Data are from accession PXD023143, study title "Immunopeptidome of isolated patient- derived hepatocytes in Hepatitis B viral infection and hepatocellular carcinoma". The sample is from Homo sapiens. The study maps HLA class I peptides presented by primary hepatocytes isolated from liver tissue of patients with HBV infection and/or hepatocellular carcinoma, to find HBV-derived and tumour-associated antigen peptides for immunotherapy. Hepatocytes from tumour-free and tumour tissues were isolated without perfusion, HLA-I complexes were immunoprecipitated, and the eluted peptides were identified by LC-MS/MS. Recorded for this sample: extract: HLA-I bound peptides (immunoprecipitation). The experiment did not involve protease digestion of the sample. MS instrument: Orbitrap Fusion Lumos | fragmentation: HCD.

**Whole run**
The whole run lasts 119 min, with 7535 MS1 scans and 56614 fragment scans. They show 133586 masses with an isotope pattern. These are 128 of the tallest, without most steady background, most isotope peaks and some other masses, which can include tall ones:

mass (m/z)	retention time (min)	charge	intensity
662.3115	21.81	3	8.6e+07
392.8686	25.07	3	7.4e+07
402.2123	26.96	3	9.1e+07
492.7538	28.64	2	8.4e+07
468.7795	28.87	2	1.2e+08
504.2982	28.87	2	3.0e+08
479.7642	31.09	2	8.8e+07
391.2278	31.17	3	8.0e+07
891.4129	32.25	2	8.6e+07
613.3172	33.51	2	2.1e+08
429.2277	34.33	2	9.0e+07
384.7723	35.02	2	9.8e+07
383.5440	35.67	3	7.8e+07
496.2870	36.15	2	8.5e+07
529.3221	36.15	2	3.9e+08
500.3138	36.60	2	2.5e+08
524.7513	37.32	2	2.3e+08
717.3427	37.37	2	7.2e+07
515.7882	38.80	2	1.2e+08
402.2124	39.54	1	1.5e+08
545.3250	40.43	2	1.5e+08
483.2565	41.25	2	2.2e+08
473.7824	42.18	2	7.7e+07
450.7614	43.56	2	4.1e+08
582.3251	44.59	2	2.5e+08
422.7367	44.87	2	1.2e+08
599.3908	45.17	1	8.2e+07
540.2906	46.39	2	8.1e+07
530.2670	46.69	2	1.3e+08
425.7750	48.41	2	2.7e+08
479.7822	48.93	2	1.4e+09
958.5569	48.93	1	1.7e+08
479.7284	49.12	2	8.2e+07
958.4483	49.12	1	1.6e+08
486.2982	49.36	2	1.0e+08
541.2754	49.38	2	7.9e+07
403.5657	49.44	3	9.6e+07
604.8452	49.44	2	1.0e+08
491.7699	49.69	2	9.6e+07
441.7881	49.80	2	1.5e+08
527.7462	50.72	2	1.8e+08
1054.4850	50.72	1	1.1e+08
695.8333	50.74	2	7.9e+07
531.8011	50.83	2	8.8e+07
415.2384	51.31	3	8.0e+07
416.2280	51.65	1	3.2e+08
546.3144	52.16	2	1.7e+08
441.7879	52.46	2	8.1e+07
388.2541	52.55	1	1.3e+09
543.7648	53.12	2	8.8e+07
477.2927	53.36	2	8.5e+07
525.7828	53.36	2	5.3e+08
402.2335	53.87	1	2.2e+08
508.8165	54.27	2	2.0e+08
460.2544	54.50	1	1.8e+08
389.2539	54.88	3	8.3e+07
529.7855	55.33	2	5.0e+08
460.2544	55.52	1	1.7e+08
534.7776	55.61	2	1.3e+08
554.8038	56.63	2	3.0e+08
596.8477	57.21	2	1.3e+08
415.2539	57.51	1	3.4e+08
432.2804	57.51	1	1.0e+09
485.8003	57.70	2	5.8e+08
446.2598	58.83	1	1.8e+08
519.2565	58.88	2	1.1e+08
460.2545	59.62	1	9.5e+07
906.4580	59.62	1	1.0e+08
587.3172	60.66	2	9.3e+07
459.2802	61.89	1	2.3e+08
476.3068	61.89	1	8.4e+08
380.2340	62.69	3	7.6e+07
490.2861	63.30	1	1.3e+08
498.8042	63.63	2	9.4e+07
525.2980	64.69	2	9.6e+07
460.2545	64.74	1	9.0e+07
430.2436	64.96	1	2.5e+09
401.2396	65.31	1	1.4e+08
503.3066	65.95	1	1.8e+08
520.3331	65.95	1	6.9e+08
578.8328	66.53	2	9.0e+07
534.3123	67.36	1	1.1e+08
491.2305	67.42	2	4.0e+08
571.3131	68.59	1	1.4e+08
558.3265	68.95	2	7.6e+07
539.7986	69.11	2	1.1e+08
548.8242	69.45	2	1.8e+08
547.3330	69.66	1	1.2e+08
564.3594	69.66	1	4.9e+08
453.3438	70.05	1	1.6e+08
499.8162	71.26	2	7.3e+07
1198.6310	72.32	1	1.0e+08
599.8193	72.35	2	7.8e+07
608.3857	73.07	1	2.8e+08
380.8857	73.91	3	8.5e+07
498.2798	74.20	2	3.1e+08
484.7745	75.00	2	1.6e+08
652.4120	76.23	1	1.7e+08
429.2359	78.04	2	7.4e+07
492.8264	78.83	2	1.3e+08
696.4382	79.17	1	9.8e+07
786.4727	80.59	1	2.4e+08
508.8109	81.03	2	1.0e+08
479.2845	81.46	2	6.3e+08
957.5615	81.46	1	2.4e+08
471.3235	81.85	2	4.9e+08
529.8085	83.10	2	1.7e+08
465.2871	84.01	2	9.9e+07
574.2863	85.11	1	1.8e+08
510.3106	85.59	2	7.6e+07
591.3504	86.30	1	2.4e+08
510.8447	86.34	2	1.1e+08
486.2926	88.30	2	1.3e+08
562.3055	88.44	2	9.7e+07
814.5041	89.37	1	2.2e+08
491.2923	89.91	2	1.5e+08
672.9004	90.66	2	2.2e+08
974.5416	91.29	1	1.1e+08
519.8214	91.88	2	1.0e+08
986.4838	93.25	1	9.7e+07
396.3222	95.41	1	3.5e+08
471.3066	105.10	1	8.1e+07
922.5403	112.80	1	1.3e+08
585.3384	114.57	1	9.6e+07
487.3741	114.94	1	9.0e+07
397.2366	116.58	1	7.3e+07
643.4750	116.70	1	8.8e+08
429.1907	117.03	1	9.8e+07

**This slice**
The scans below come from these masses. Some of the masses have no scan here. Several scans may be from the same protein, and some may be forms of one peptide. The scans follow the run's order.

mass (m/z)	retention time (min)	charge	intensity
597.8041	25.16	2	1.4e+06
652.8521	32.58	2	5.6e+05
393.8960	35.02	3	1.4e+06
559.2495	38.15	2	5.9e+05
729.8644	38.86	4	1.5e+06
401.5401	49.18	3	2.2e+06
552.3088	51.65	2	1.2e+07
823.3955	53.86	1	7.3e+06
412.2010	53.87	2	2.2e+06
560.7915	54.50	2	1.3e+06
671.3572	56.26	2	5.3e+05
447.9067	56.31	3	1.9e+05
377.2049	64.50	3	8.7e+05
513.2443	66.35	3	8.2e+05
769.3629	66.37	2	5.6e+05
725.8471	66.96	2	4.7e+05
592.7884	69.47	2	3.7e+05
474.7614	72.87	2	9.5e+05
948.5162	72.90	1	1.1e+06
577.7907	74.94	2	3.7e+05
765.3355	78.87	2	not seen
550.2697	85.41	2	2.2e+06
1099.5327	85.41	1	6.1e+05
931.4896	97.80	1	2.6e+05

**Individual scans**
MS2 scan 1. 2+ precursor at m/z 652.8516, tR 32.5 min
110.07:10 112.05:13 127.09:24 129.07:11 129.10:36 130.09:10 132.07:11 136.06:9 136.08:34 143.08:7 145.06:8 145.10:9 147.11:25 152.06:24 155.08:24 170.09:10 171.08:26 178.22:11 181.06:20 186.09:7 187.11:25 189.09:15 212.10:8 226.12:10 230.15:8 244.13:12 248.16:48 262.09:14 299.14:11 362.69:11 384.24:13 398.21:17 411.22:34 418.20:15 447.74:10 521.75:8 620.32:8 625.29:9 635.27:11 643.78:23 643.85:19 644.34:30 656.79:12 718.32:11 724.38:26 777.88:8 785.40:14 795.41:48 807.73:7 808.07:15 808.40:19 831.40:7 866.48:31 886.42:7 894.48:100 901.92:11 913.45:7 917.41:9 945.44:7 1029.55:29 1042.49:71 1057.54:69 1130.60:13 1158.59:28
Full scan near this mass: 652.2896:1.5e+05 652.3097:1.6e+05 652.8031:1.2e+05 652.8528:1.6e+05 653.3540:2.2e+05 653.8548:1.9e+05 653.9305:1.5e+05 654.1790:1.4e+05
Sequence: RVQPNEAVYTK
Confidence: high
Protein: Glucose-6-phosphate 1-dehydrogenase (G6PD, P11413)
Identified fragments:
mz,ion
129.10,y1-H2O
130.09,y1-NH3
136.08,Imm-Y
147.11,y1
212.10,internal PN
226.12,internal QP
230.15,y2-H2O
248.16,y2
362.69,b6++
384.24,b3
398.21,b7++
411.22,y3
447.74,b8++
643.85,parent-H2O++
644.34,parent-NH3++
724.38,b6
795.41,b7
866.48,a8
894.48,b8
1029.55,a9
1057.54,b9
1130.60,a10
1158.59,b10

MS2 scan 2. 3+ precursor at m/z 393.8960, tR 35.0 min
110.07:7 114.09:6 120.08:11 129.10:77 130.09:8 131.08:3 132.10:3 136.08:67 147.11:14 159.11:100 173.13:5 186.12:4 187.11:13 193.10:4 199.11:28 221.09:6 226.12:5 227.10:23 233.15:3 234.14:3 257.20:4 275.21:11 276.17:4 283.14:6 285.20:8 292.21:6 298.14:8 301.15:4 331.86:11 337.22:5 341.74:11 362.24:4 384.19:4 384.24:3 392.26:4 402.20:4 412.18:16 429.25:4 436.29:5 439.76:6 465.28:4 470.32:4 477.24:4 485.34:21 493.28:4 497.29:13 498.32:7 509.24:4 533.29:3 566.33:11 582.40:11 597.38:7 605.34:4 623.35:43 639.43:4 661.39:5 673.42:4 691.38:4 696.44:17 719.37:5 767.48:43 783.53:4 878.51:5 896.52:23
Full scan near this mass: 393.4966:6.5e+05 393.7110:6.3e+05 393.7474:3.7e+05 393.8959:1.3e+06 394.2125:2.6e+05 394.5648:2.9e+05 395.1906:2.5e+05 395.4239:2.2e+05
Sequence: SVPEAGGPPIKK
Confidence: high
Protein: BPTF-associated chromatin complex component 1 (BACC1, Q8IXM2)
Identified fragments:
mz,ion
129.10,y1-H2O
130.09,y1-NH3
147.11,y1
159.11,a2
187.11,b2
257.20,y2-H2O
275.21,y2
283.14,internal AGGP
298.14,internal PEA
331.86,y10+++
384.24,y8++
412.18,internal PEAGG
436.29,internal PPIK
439.76,y9-H2O++
485.34,y4
497.29,y10++
509.24,internal PEAGGP
582.40,y5
696.44,y7
767.48,y8
878.51,y9-H2O
896.52,y9

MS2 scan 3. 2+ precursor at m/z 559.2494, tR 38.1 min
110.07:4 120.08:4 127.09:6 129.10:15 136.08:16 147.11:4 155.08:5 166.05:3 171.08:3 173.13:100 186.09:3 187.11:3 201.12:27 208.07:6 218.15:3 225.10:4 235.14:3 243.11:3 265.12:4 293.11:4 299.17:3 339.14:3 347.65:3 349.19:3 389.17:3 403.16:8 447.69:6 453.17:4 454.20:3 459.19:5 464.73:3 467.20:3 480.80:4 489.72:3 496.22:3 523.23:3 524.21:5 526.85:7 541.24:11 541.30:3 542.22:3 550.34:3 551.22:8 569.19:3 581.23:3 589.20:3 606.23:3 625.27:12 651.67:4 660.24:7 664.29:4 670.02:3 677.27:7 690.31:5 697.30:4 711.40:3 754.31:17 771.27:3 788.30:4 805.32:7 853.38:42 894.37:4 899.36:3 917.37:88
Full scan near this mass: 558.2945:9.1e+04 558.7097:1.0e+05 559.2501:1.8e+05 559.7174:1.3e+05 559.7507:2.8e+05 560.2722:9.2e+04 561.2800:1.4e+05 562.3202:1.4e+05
Sequence: TVYEEM(+15.99)MAK
Confidence: fairly high
Runners-up: TVYEEMM(+15.99)AK [very low]
These differ only in where the modification sits.
Protein: Mitochondrial glycine transporter (SLC25A38, Q96DW6)
Identified fragments, taking the likeliest candidate:
mz,ion
129.10,y1-H2O
136.08,Imm-Y
147.11,y1
173.13,a2
201.12,b2
218.15,y2
265.12,internal YE-CO
293.11,internal YE
349.19,y3
459.19,y7++
496.22,y4
569.19,internal YEEM(+15.99)
625.27,y5
690.31,y6-CH4SO
754.31,y6
853.38,y7-CH4SO
899.36,y7-H2O
917.37,y7

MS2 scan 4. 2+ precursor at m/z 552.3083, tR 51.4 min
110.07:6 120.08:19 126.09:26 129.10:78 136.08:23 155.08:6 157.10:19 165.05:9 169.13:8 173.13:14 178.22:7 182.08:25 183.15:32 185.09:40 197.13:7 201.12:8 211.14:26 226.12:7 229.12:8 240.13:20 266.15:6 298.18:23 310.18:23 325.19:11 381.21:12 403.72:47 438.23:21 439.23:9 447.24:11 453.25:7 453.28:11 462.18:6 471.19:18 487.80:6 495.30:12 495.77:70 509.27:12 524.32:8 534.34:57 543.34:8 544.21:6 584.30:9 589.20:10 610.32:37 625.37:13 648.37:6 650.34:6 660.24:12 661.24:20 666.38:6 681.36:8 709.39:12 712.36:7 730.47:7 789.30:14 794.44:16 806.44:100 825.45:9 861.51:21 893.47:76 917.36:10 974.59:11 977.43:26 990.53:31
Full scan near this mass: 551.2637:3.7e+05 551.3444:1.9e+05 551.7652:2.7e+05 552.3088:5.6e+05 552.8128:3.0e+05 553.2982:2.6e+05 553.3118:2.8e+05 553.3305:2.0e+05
Sequence: LPSPVTAQKY
Confidence: high
Protein: Elongation factor 2 (EEF2, P13639)
Identified fragments:
mz,ion
136.08,Imm-Y
157.10,internal PS-CO
169.13,internal PV-CO
173.13,internal VT-CO
182.08,y1
183.15,a2
185.09,internal PS
197.13,internal PV
201.12,internal VT
211.14,b2
298.18,b3
310.18,y2
381.21,internal PSPV
403.72,y7++
438.23,y3
447.24,y8++
495.77,y9++
509.27,y4
610.32,y5
625.37,internal PVTAQK
648.37,b7-H2O
666.38,b7
709.39,y6
794.44,b8
806.44,y7
893.47,y8
990.53,y9

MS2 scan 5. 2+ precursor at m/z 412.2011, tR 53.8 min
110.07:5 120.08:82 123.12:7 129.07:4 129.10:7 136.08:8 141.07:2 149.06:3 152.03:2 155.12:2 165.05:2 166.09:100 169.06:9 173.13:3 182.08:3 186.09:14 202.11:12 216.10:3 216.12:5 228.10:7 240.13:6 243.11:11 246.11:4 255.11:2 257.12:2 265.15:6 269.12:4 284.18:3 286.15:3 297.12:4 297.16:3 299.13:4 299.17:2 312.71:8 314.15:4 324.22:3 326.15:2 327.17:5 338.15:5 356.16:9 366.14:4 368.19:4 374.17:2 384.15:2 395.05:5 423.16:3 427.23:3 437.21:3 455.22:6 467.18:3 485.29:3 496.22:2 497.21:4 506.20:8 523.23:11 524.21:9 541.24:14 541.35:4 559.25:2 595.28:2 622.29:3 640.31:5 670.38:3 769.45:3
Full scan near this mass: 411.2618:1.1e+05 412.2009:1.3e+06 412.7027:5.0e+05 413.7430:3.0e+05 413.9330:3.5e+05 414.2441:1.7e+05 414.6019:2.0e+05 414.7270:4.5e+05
Sequence: GQGASGTVF
Confidence: high
Protein: Serine/threonine-protein kinase PAK 2 (PAK2, Q13177)
Identified fragments:
mz,ion
120.08,Imm-F
129.07,internal GA
166.09,y1
169.06,b2-NH3
186.09,b2
216.10,internal GAS
228.10,internal SGT-H2O
243.11,b3
246.11,internal SGT
257.12,internal QGA
265.15,y2
286.15,a4
297.12,b4-NH3
314.15,b4
384.15,b5-NH3
541.24,b7-H2O
559.25,b7
640.31,b8-H2O

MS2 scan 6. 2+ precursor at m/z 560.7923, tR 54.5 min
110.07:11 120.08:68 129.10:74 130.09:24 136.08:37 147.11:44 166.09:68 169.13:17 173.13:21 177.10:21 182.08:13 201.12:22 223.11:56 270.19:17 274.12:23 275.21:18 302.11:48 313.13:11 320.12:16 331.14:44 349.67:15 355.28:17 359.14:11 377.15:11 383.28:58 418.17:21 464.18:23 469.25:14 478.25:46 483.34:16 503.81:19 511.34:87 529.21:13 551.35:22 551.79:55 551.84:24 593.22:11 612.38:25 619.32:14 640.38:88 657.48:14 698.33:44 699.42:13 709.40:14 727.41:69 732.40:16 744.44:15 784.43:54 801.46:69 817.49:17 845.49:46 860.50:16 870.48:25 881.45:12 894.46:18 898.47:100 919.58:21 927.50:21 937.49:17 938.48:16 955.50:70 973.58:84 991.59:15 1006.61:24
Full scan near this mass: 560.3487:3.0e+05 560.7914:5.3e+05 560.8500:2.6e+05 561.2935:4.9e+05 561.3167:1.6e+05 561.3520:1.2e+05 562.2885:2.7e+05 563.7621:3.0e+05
Sequence: RLLQESGNGF
Confidence: high
Protein: 1-phosphatidylinositol 4,5-bisphosphate phosphodiesterase delta-1 (PLCD1, P51178)
Identified fragments:
mz,ion
120.08,Imm-F
166.09,y1
223.11,y2
270.19,b2
320.12,y3-NH3
355.28,a3
377.15,y4-NH3
383.28,b3
464.18,y5-NH3
469.25,b9-H2O++
478.25,b9++
483.34,a4
511.34,b4
551.79,parent-H2O++
593.22,y6-NH3
612.38,a5
640.38,b5
699.42,a6
709.40,b6-H2O
727.41,b6
784.43,b7
870.48,a8
881.45,b8-NH3
898.47,b8
927.50,a9
937.49,b9-H2O
938.48,b9-NH3
955.50,b9
Apparently also in the isolation window: LSFDRILKK (2+, m/z 560.35): y1 147.11, b2 201.12, y2 275.21, b5 619.32, y5 657.48, b6 732.40, b7 845.49, y7 919.58, b8 973.58, y8 1006.61

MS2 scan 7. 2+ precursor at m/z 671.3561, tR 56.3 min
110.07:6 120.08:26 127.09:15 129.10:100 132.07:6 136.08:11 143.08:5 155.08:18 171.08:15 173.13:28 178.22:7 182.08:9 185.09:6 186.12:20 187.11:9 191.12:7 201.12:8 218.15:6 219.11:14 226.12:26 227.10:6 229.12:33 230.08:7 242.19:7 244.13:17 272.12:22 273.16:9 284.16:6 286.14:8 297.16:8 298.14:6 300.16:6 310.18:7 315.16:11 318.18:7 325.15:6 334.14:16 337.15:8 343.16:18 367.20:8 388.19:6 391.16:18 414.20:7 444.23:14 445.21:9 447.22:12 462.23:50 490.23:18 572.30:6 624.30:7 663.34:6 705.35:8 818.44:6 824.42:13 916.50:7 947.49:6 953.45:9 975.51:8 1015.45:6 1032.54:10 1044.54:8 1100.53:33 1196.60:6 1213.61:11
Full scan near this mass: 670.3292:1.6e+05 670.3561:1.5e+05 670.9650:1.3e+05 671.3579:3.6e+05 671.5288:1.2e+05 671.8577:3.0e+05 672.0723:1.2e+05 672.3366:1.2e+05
Sequence: KLFESIQEGKY
Confidence: high
Protein: MAP kinase-interacting serine/threonine-protein kinase 1 (MKNK1, Q9BUB5)
Identified fragments:
mz,ion
120.08,Imm-F
136.08,Imm-Y
182.08,y1
242.19,b2
297.16,internal EGK-H2O
310.18,y2
315.16,internal EGK
367.20,y3
572.30,b10-NH3++
624.30,y5
824.42,y7
953.45,y8
975.51,b8
1032.54,b9
1100.53,y9
1213.61,y10

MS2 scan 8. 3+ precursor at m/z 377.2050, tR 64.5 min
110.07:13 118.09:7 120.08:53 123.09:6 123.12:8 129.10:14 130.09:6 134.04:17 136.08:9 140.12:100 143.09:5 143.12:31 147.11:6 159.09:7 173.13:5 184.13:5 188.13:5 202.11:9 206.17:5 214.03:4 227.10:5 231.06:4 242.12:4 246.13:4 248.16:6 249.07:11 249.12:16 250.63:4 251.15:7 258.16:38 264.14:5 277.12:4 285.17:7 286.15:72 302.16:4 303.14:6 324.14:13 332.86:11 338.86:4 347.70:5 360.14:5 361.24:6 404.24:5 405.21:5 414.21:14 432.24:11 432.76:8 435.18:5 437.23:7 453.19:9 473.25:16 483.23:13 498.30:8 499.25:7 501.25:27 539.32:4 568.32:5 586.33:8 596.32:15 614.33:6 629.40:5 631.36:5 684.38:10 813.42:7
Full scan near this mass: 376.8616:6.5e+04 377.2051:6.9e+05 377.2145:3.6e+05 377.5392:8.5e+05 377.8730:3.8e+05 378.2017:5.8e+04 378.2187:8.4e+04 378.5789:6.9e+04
Sequence: no reliable match

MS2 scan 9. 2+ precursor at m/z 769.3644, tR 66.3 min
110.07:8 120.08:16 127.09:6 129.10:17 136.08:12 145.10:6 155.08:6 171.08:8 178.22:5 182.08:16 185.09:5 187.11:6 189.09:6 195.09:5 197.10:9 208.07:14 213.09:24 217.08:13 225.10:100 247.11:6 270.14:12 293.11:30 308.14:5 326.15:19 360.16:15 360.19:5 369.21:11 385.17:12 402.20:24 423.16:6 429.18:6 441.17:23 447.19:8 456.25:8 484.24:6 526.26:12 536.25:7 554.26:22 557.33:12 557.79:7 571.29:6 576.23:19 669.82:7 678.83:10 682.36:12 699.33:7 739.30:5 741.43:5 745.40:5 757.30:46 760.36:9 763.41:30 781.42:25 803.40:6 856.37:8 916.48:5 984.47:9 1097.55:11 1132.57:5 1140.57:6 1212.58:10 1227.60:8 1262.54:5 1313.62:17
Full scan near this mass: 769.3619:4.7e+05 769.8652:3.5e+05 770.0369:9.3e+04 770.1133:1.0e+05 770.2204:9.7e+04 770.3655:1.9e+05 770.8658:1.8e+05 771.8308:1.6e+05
Sequence: SHTDIKVPDFSEY
Confidence: high
Protein: Putative cytochrome b-c1 complex subunit Rieske-like protein 1 (UQCRFS1P1, P0C7P4) (or a close relative)
Identified fragments:
mz,ion
110.07,Imm-H
120.08,Imm-F
136.08,Imm-Y
182.08,y1
185.09,internal PD-CO
189.09,internal TD-CO
197.10,a2
213.09,internal PD
217.08,internal TD
225.10,b2
293.11,y2-H2O
308.14,b3-H2O
326.15,b3
360.16,internal PDF
423.16,b4-H2O
441.17,b4
447.19,internal PDFS
526.26,a5
536.25,b5-H2O
554.26,b5
576.23,internal PDFSE
669.82,b12-H2O++
678.83,b12++
682.36,b6
739.30,y6-H2O
757.30,y6
760.36,parent-H2O++
763.41,b7-H2O
781.42,b7
856.37,y7
984.47,y8
1097.55,y9
1140.57,b10
1212.58,y10
1227.60,b11
1313.62,y11

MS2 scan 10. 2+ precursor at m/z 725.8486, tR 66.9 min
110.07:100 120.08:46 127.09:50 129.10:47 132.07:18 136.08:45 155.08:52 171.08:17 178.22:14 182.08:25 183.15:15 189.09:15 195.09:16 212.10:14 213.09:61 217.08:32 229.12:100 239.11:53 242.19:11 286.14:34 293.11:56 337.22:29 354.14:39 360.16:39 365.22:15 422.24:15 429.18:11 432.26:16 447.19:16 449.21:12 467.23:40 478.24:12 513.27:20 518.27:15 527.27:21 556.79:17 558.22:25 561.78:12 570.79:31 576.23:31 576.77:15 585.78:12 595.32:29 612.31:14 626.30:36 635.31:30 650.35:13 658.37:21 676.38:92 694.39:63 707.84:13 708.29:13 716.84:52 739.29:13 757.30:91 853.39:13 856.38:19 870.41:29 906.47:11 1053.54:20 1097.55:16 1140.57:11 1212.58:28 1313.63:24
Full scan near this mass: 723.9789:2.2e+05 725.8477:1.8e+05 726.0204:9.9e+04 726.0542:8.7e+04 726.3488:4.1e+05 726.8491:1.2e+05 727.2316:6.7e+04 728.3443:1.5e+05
Relative to scan 9, this peptide measures about 87.03 Da lighter. The peaks in common include scan 9's y1, y6, y7, y9, y10 and y11. Moved by the same mass: scan 9's b3 to 239.11 (b2 here), b4 to 354.14 (b3 here), b5 to 467.23 (b4 here), b6 to 595.32 (b5 here), b7 to 694.39 (b6 here).
Sequence: HTDIKVPDFSEY
Confidence: high
Protein: Putative cytochrome b-c1 complex subunit Rieske-like protein 1 (UQCRFS1P1, P0C7P4) (or a close relative)
Identified fragments:
mz,ion
110.07,Imm-H
120.08,Imm-F
136.08,Imm-Y
182.08,y1
189.09,internal TD-CO
213.09,internal PD
217.08,internal TD
229.12,internal DI
239.11,b2
242.19,internal IK
293.11,y2-H2O
354.14,b3
360.16,internal PDF
447.19,internal PDFS
449.21,b4-H2O
467.23,b4
518.27,b9-H2O++
527.27,b9++
561.78,b10-H2O++
570.79,b10++
576.23,internal PDFSE
595.32,b5
626.30,b11-H2O++
635.31,b11++
676.38,b6-H2O
694.39,b6
716.84,parent-H2O++
739.29,y6-H2O
757.30,y6
856.38,y7
906.47,b8
1053.54,b9
1097.55,y9
1140.57,b10
1212.58,y10
1313.63,y11

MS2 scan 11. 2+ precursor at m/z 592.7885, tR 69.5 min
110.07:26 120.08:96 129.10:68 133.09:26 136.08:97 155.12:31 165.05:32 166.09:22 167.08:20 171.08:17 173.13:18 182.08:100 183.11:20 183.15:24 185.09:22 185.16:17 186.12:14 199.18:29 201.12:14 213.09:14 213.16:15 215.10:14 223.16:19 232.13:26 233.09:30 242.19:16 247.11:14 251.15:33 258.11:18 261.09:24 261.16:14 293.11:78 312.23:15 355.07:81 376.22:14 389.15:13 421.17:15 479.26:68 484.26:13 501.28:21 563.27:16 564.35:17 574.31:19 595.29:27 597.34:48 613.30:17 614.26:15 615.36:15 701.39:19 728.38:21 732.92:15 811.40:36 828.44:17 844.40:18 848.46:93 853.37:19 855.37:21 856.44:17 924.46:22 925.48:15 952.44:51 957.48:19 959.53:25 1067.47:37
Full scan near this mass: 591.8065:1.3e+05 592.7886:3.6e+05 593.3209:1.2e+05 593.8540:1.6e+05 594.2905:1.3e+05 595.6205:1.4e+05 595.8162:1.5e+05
Sequence: EMIKIMQEY
Confidence: high
Protein: Transmembrane protein 94 (TMEM94, Q12767)
Identified fragments:
mz,ion
136.08,Imm-Y
182.08,y1
233.09,a2
261.09,b2
293.11,y2-H2O
389.15,internal MQE
421.17,y3-H2O
484.26,b4-H2O
501.28,internal KIMQ
597.34,b5-H2O
615.36,b5
728.38,b6-H2O
811.40,y6
856.44,b7-H2O

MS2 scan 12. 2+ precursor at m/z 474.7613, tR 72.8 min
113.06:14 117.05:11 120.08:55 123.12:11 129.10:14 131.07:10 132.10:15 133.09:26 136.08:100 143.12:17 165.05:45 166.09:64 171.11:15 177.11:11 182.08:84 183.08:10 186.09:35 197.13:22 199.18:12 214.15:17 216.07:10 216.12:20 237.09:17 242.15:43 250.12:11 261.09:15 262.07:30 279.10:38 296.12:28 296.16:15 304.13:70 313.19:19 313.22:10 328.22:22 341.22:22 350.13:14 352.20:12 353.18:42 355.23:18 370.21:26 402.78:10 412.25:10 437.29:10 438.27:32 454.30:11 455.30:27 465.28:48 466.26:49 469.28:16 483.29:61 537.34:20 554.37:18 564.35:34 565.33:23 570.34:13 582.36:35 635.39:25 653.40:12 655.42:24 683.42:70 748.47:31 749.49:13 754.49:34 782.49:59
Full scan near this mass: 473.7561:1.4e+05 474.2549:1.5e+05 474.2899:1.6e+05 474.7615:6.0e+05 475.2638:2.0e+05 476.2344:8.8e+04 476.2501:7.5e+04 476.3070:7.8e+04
Sequence: QLAGLVANY
Confidence: high
Protein: Alpha-N-acetylglucosaminidase (NAGLU, P54802)
Identified fragments:
mz,ion
136.08,Imm-Y
143.12,internal GL-CO
171.11,internal GL
182.08,y1
186.09,internal AN
214.15,a2
242.15,b2
279.10,y2-NH3
296.12,y2
296.16,b3-NH3
313.19,b3
341.22,internal AGLV
350.13,y3-NH3
352.20,b4-H2O
353.18,b4-NH3
355.23,internal LAGL
370.21,b4
455.30,a5
465.28,b5-H2O
466.26,b5-NH3
483.29,b5
554.37,a6
564.35,b6-H2O
565.33,b6-NH3
582.36,b6
635.39,b7-H2O
653.40,b7
Apparently also in the isolation window: AQLRTLVF (2+, m/z 474.29): y1 166.09, b5 570.34, b6 683.42, y6 748.47, b7 782.49

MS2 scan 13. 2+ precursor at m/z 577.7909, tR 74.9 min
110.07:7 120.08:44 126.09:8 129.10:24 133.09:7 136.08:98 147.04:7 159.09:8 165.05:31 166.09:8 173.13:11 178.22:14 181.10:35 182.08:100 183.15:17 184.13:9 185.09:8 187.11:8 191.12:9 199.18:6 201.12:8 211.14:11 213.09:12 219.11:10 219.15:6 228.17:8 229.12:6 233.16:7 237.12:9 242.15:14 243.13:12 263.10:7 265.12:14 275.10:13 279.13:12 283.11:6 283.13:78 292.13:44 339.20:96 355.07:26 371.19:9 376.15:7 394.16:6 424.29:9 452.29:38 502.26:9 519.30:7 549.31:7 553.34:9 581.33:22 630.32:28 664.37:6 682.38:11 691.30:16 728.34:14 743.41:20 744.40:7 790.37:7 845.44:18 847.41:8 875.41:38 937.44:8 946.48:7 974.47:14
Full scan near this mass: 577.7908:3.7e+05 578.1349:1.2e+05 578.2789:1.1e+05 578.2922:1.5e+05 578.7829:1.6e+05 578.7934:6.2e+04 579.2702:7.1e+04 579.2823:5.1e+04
Sequence: YQPLQIETY
Confidence: high
Protein: CDK-activating kinase assembly factor MAT1 (MNAT1, P51948)
Identified fragments:
mz,ion
136.08,Imm-Y
182.08,y1
265.12,y2-H2O
275.10,b2-NH3
283.13,y2
292.13,b2
339.20,internal QPL
371.19,internal QIE
394.16,y3-H2O
452.29,internal PLQI
502.26,b4
581.33,internal PLQIE
630.32,b5
682.38,internal PLQIET
743.41,b6
845.44,y7-H2O
974.47,y8-NH3

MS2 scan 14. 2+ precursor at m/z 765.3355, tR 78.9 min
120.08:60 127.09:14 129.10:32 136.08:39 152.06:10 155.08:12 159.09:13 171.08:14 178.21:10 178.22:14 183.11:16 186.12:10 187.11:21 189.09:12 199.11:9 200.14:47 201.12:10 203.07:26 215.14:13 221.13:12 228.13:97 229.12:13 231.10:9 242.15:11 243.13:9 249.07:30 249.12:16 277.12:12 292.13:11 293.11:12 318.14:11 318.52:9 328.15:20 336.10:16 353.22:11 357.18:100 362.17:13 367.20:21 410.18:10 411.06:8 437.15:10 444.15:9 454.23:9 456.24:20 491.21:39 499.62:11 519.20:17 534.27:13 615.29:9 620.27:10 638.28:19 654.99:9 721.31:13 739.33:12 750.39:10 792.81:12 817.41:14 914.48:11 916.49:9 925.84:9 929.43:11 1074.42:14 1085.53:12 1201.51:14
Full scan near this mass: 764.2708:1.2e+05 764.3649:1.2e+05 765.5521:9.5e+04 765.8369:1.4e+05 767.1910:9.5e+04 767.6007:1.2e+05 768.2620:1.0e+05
Sequence: NLEVPTYEFTSDD
Confidence: high
Protein: Putative cytochrome b-c1 complex subunit Rieske-like protein 1 (UQCRFS1P1, P0C7P4) (or a close relative)
Identified fragments:
mz,ion
120.08,Imm-F
136.08,Imm-Y
200.14,a2
228.13,b2
249.07,y2
336.10,y3
357.18,b3
362.17,internal PTY
437.15,y4
456.24,b4
491.21,internal PTYE
638.28,internal PTYEF
739.33,internal PTYEFT
817.41,b7
929.43,b8-NH3
1074.42,y9

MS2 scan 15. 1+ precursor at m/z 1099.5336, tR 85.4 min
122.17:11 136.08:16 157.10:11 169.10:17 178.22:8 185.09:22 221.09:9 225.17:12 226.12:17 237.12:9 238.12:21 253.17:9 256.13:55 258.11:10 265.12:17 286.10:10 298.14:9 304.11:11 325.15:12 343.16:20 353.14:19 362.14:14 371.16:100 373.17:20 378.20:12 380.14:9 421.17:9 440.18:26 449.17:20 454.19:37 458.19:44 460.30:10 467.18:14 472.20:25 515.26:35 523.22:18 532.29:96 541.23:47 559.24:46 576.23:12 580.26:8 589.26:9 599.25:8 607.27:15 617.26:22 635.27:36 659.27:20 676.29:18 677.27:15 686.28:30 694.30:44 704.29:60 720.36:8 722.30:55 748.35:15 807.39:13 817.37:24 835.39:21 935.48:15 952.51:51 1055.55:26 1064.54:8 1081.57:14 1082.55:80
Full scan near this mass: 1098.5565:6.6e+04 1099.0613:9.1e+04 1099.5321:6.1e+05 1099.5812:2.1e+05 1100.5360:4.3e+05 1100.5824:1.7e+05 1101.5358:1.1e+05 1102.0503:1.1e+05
Sequence: SPASDTYIVF
Confidence: high
Protein: Nascent polypeptide-associated complex subunit alpha (NACA, Q13765)
Identified fragments:
mz,ion
136.08,Imm-Y
157.10,a2
185.09,b2
256.13,b3
286.10,internal SDT-H2O
304.11,internal SDT
343.16,b4
362.14,internal DTY-H2O
371.16,internal PASD
378.20,internal TYI
380.14,internal DTY
440.18,b5-H2O
458.19,b5
467.18,internal SDTY
472.20,internal PASDT
541.23,b6-H2O
559.24,b6
635.27,internal PASDTY
694.30,a7
704.29,b7-H2O
722.30,b7
807.39,a8
817.37,b8-H2O
835.39,b8

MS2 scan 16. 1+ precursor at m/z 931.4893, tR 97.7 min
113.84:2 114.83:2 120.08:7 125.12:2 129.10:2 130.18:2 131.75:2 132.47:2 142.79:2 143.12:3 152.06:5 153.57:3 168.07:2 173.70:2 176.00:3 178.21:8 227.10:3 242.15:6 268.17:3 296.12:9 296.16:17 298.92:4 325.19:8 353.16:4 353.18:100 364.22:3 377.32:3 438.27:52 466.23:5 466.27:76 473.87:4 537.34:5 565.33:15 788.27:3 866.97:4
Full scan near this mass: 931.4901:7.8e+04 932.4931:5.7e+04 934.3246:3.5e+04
Relative to scan 12, the neutral mass is about 17.03 Da lighter. The peaks in common include that scan's y2. Shifted by that mass: that scan's b3 to 296.16, b4 to 353.18, b5 to 466.27, b6 to 565.33.
Sequence: (-17.03)-QLAGLVANY
Confidence: high
Protein: Alpha-N-acetylglucosaminidase (NAGLU, P54802)
Identified fragments:
mz,ion
242.15,internal LAG
268.17,a3
296.12,y2
296.16,b3
325.19,a4
353.18,b4
438.27,a5
466.23,y4
466.27,b5
537.34,a6
565.33,b6

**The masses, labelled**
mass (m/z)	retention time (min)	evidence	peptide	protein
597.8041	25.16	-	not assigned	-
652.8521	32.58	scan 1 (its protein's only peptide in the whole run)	RVQPNEAVYTK	G6PD (rests on one peptide)
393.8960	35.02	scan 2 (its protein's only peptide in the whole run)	SVPEAGGPPIKK	BACC1 (rests on one peptide)
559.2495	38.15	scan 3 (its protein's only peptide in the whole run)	TVYEEM(+15.99)MAK (site uncertain)	SLC25A38 (rests on one peptide)
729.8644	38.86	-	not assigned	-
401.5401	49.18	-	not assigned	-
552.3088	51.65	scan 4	LPSPVTAQKY	EEF2
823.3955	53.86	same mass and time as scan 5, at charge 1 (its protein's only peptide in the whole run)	GQGASGTVF	PAK2 (rests on one peptide)
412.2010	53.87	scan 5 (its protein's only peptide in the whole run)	GQGASGTVF	PAK2 (rests on one peptide)
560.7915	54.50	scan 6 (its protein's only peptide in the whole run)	RLLQESGNGF	PLCD1 (rests on one peptide)
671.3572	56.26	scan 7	KLFESIQEGKY	MKNK1
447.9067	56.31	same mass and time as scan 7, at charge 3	KLFESIQEGKY	MKNK1
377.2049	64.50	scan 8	not assigned	-
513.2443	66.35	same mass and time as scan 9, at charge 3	SHTDIKVPDFSEY	UQCRFS1P1 (or a close relative)
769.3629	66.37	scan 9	SHTDIKVPDFSEY	UQCRFS1P1 (or a close relative)
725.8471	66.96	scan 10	HTDIKVPDFSEY	UQCRFS1P1 (or a close relative)
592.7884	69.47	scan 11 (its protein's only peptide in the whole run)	EMIKIMQEY	TMEM94 (rests on one peptide)
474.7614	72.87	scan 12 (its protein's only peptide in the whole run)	QLAGLVANY	NAGLU (rests on one peptide)
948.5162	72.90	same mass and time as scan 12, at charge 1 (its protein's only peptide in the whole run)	QLAGLVANY	NAGLU (rests on one peptide)
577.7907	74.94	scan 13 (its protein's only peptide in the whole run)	YQPLQIETY	MNAT1 (rests on one peptide)
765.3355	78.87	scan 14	NLEVPTYEFTSDD	UQCRFS1P1 (or a close relative)
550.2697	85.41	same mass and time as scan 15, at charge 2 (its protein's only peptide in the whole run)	SPASDTYIVF	NACA (rests on one peptide)
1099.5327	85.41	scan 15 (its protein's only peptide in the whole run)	SPASDTYIVF	NACA (rests on one peptide)
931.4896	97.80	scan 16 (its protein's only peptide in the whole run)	(-17.03)-QLAGLVANY	NAGLU (rests on one peptide)

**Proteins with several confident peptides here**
- Scans 9, 10 and 14: 3 peptides of Putative cytochrome b-c1 complex subunit Rieske-like protein 1 (UQCRFS1P1, P0C7P4). These scans cover residues 88-100 and 266-278 of its 283 residues. Each could also come from a close relative.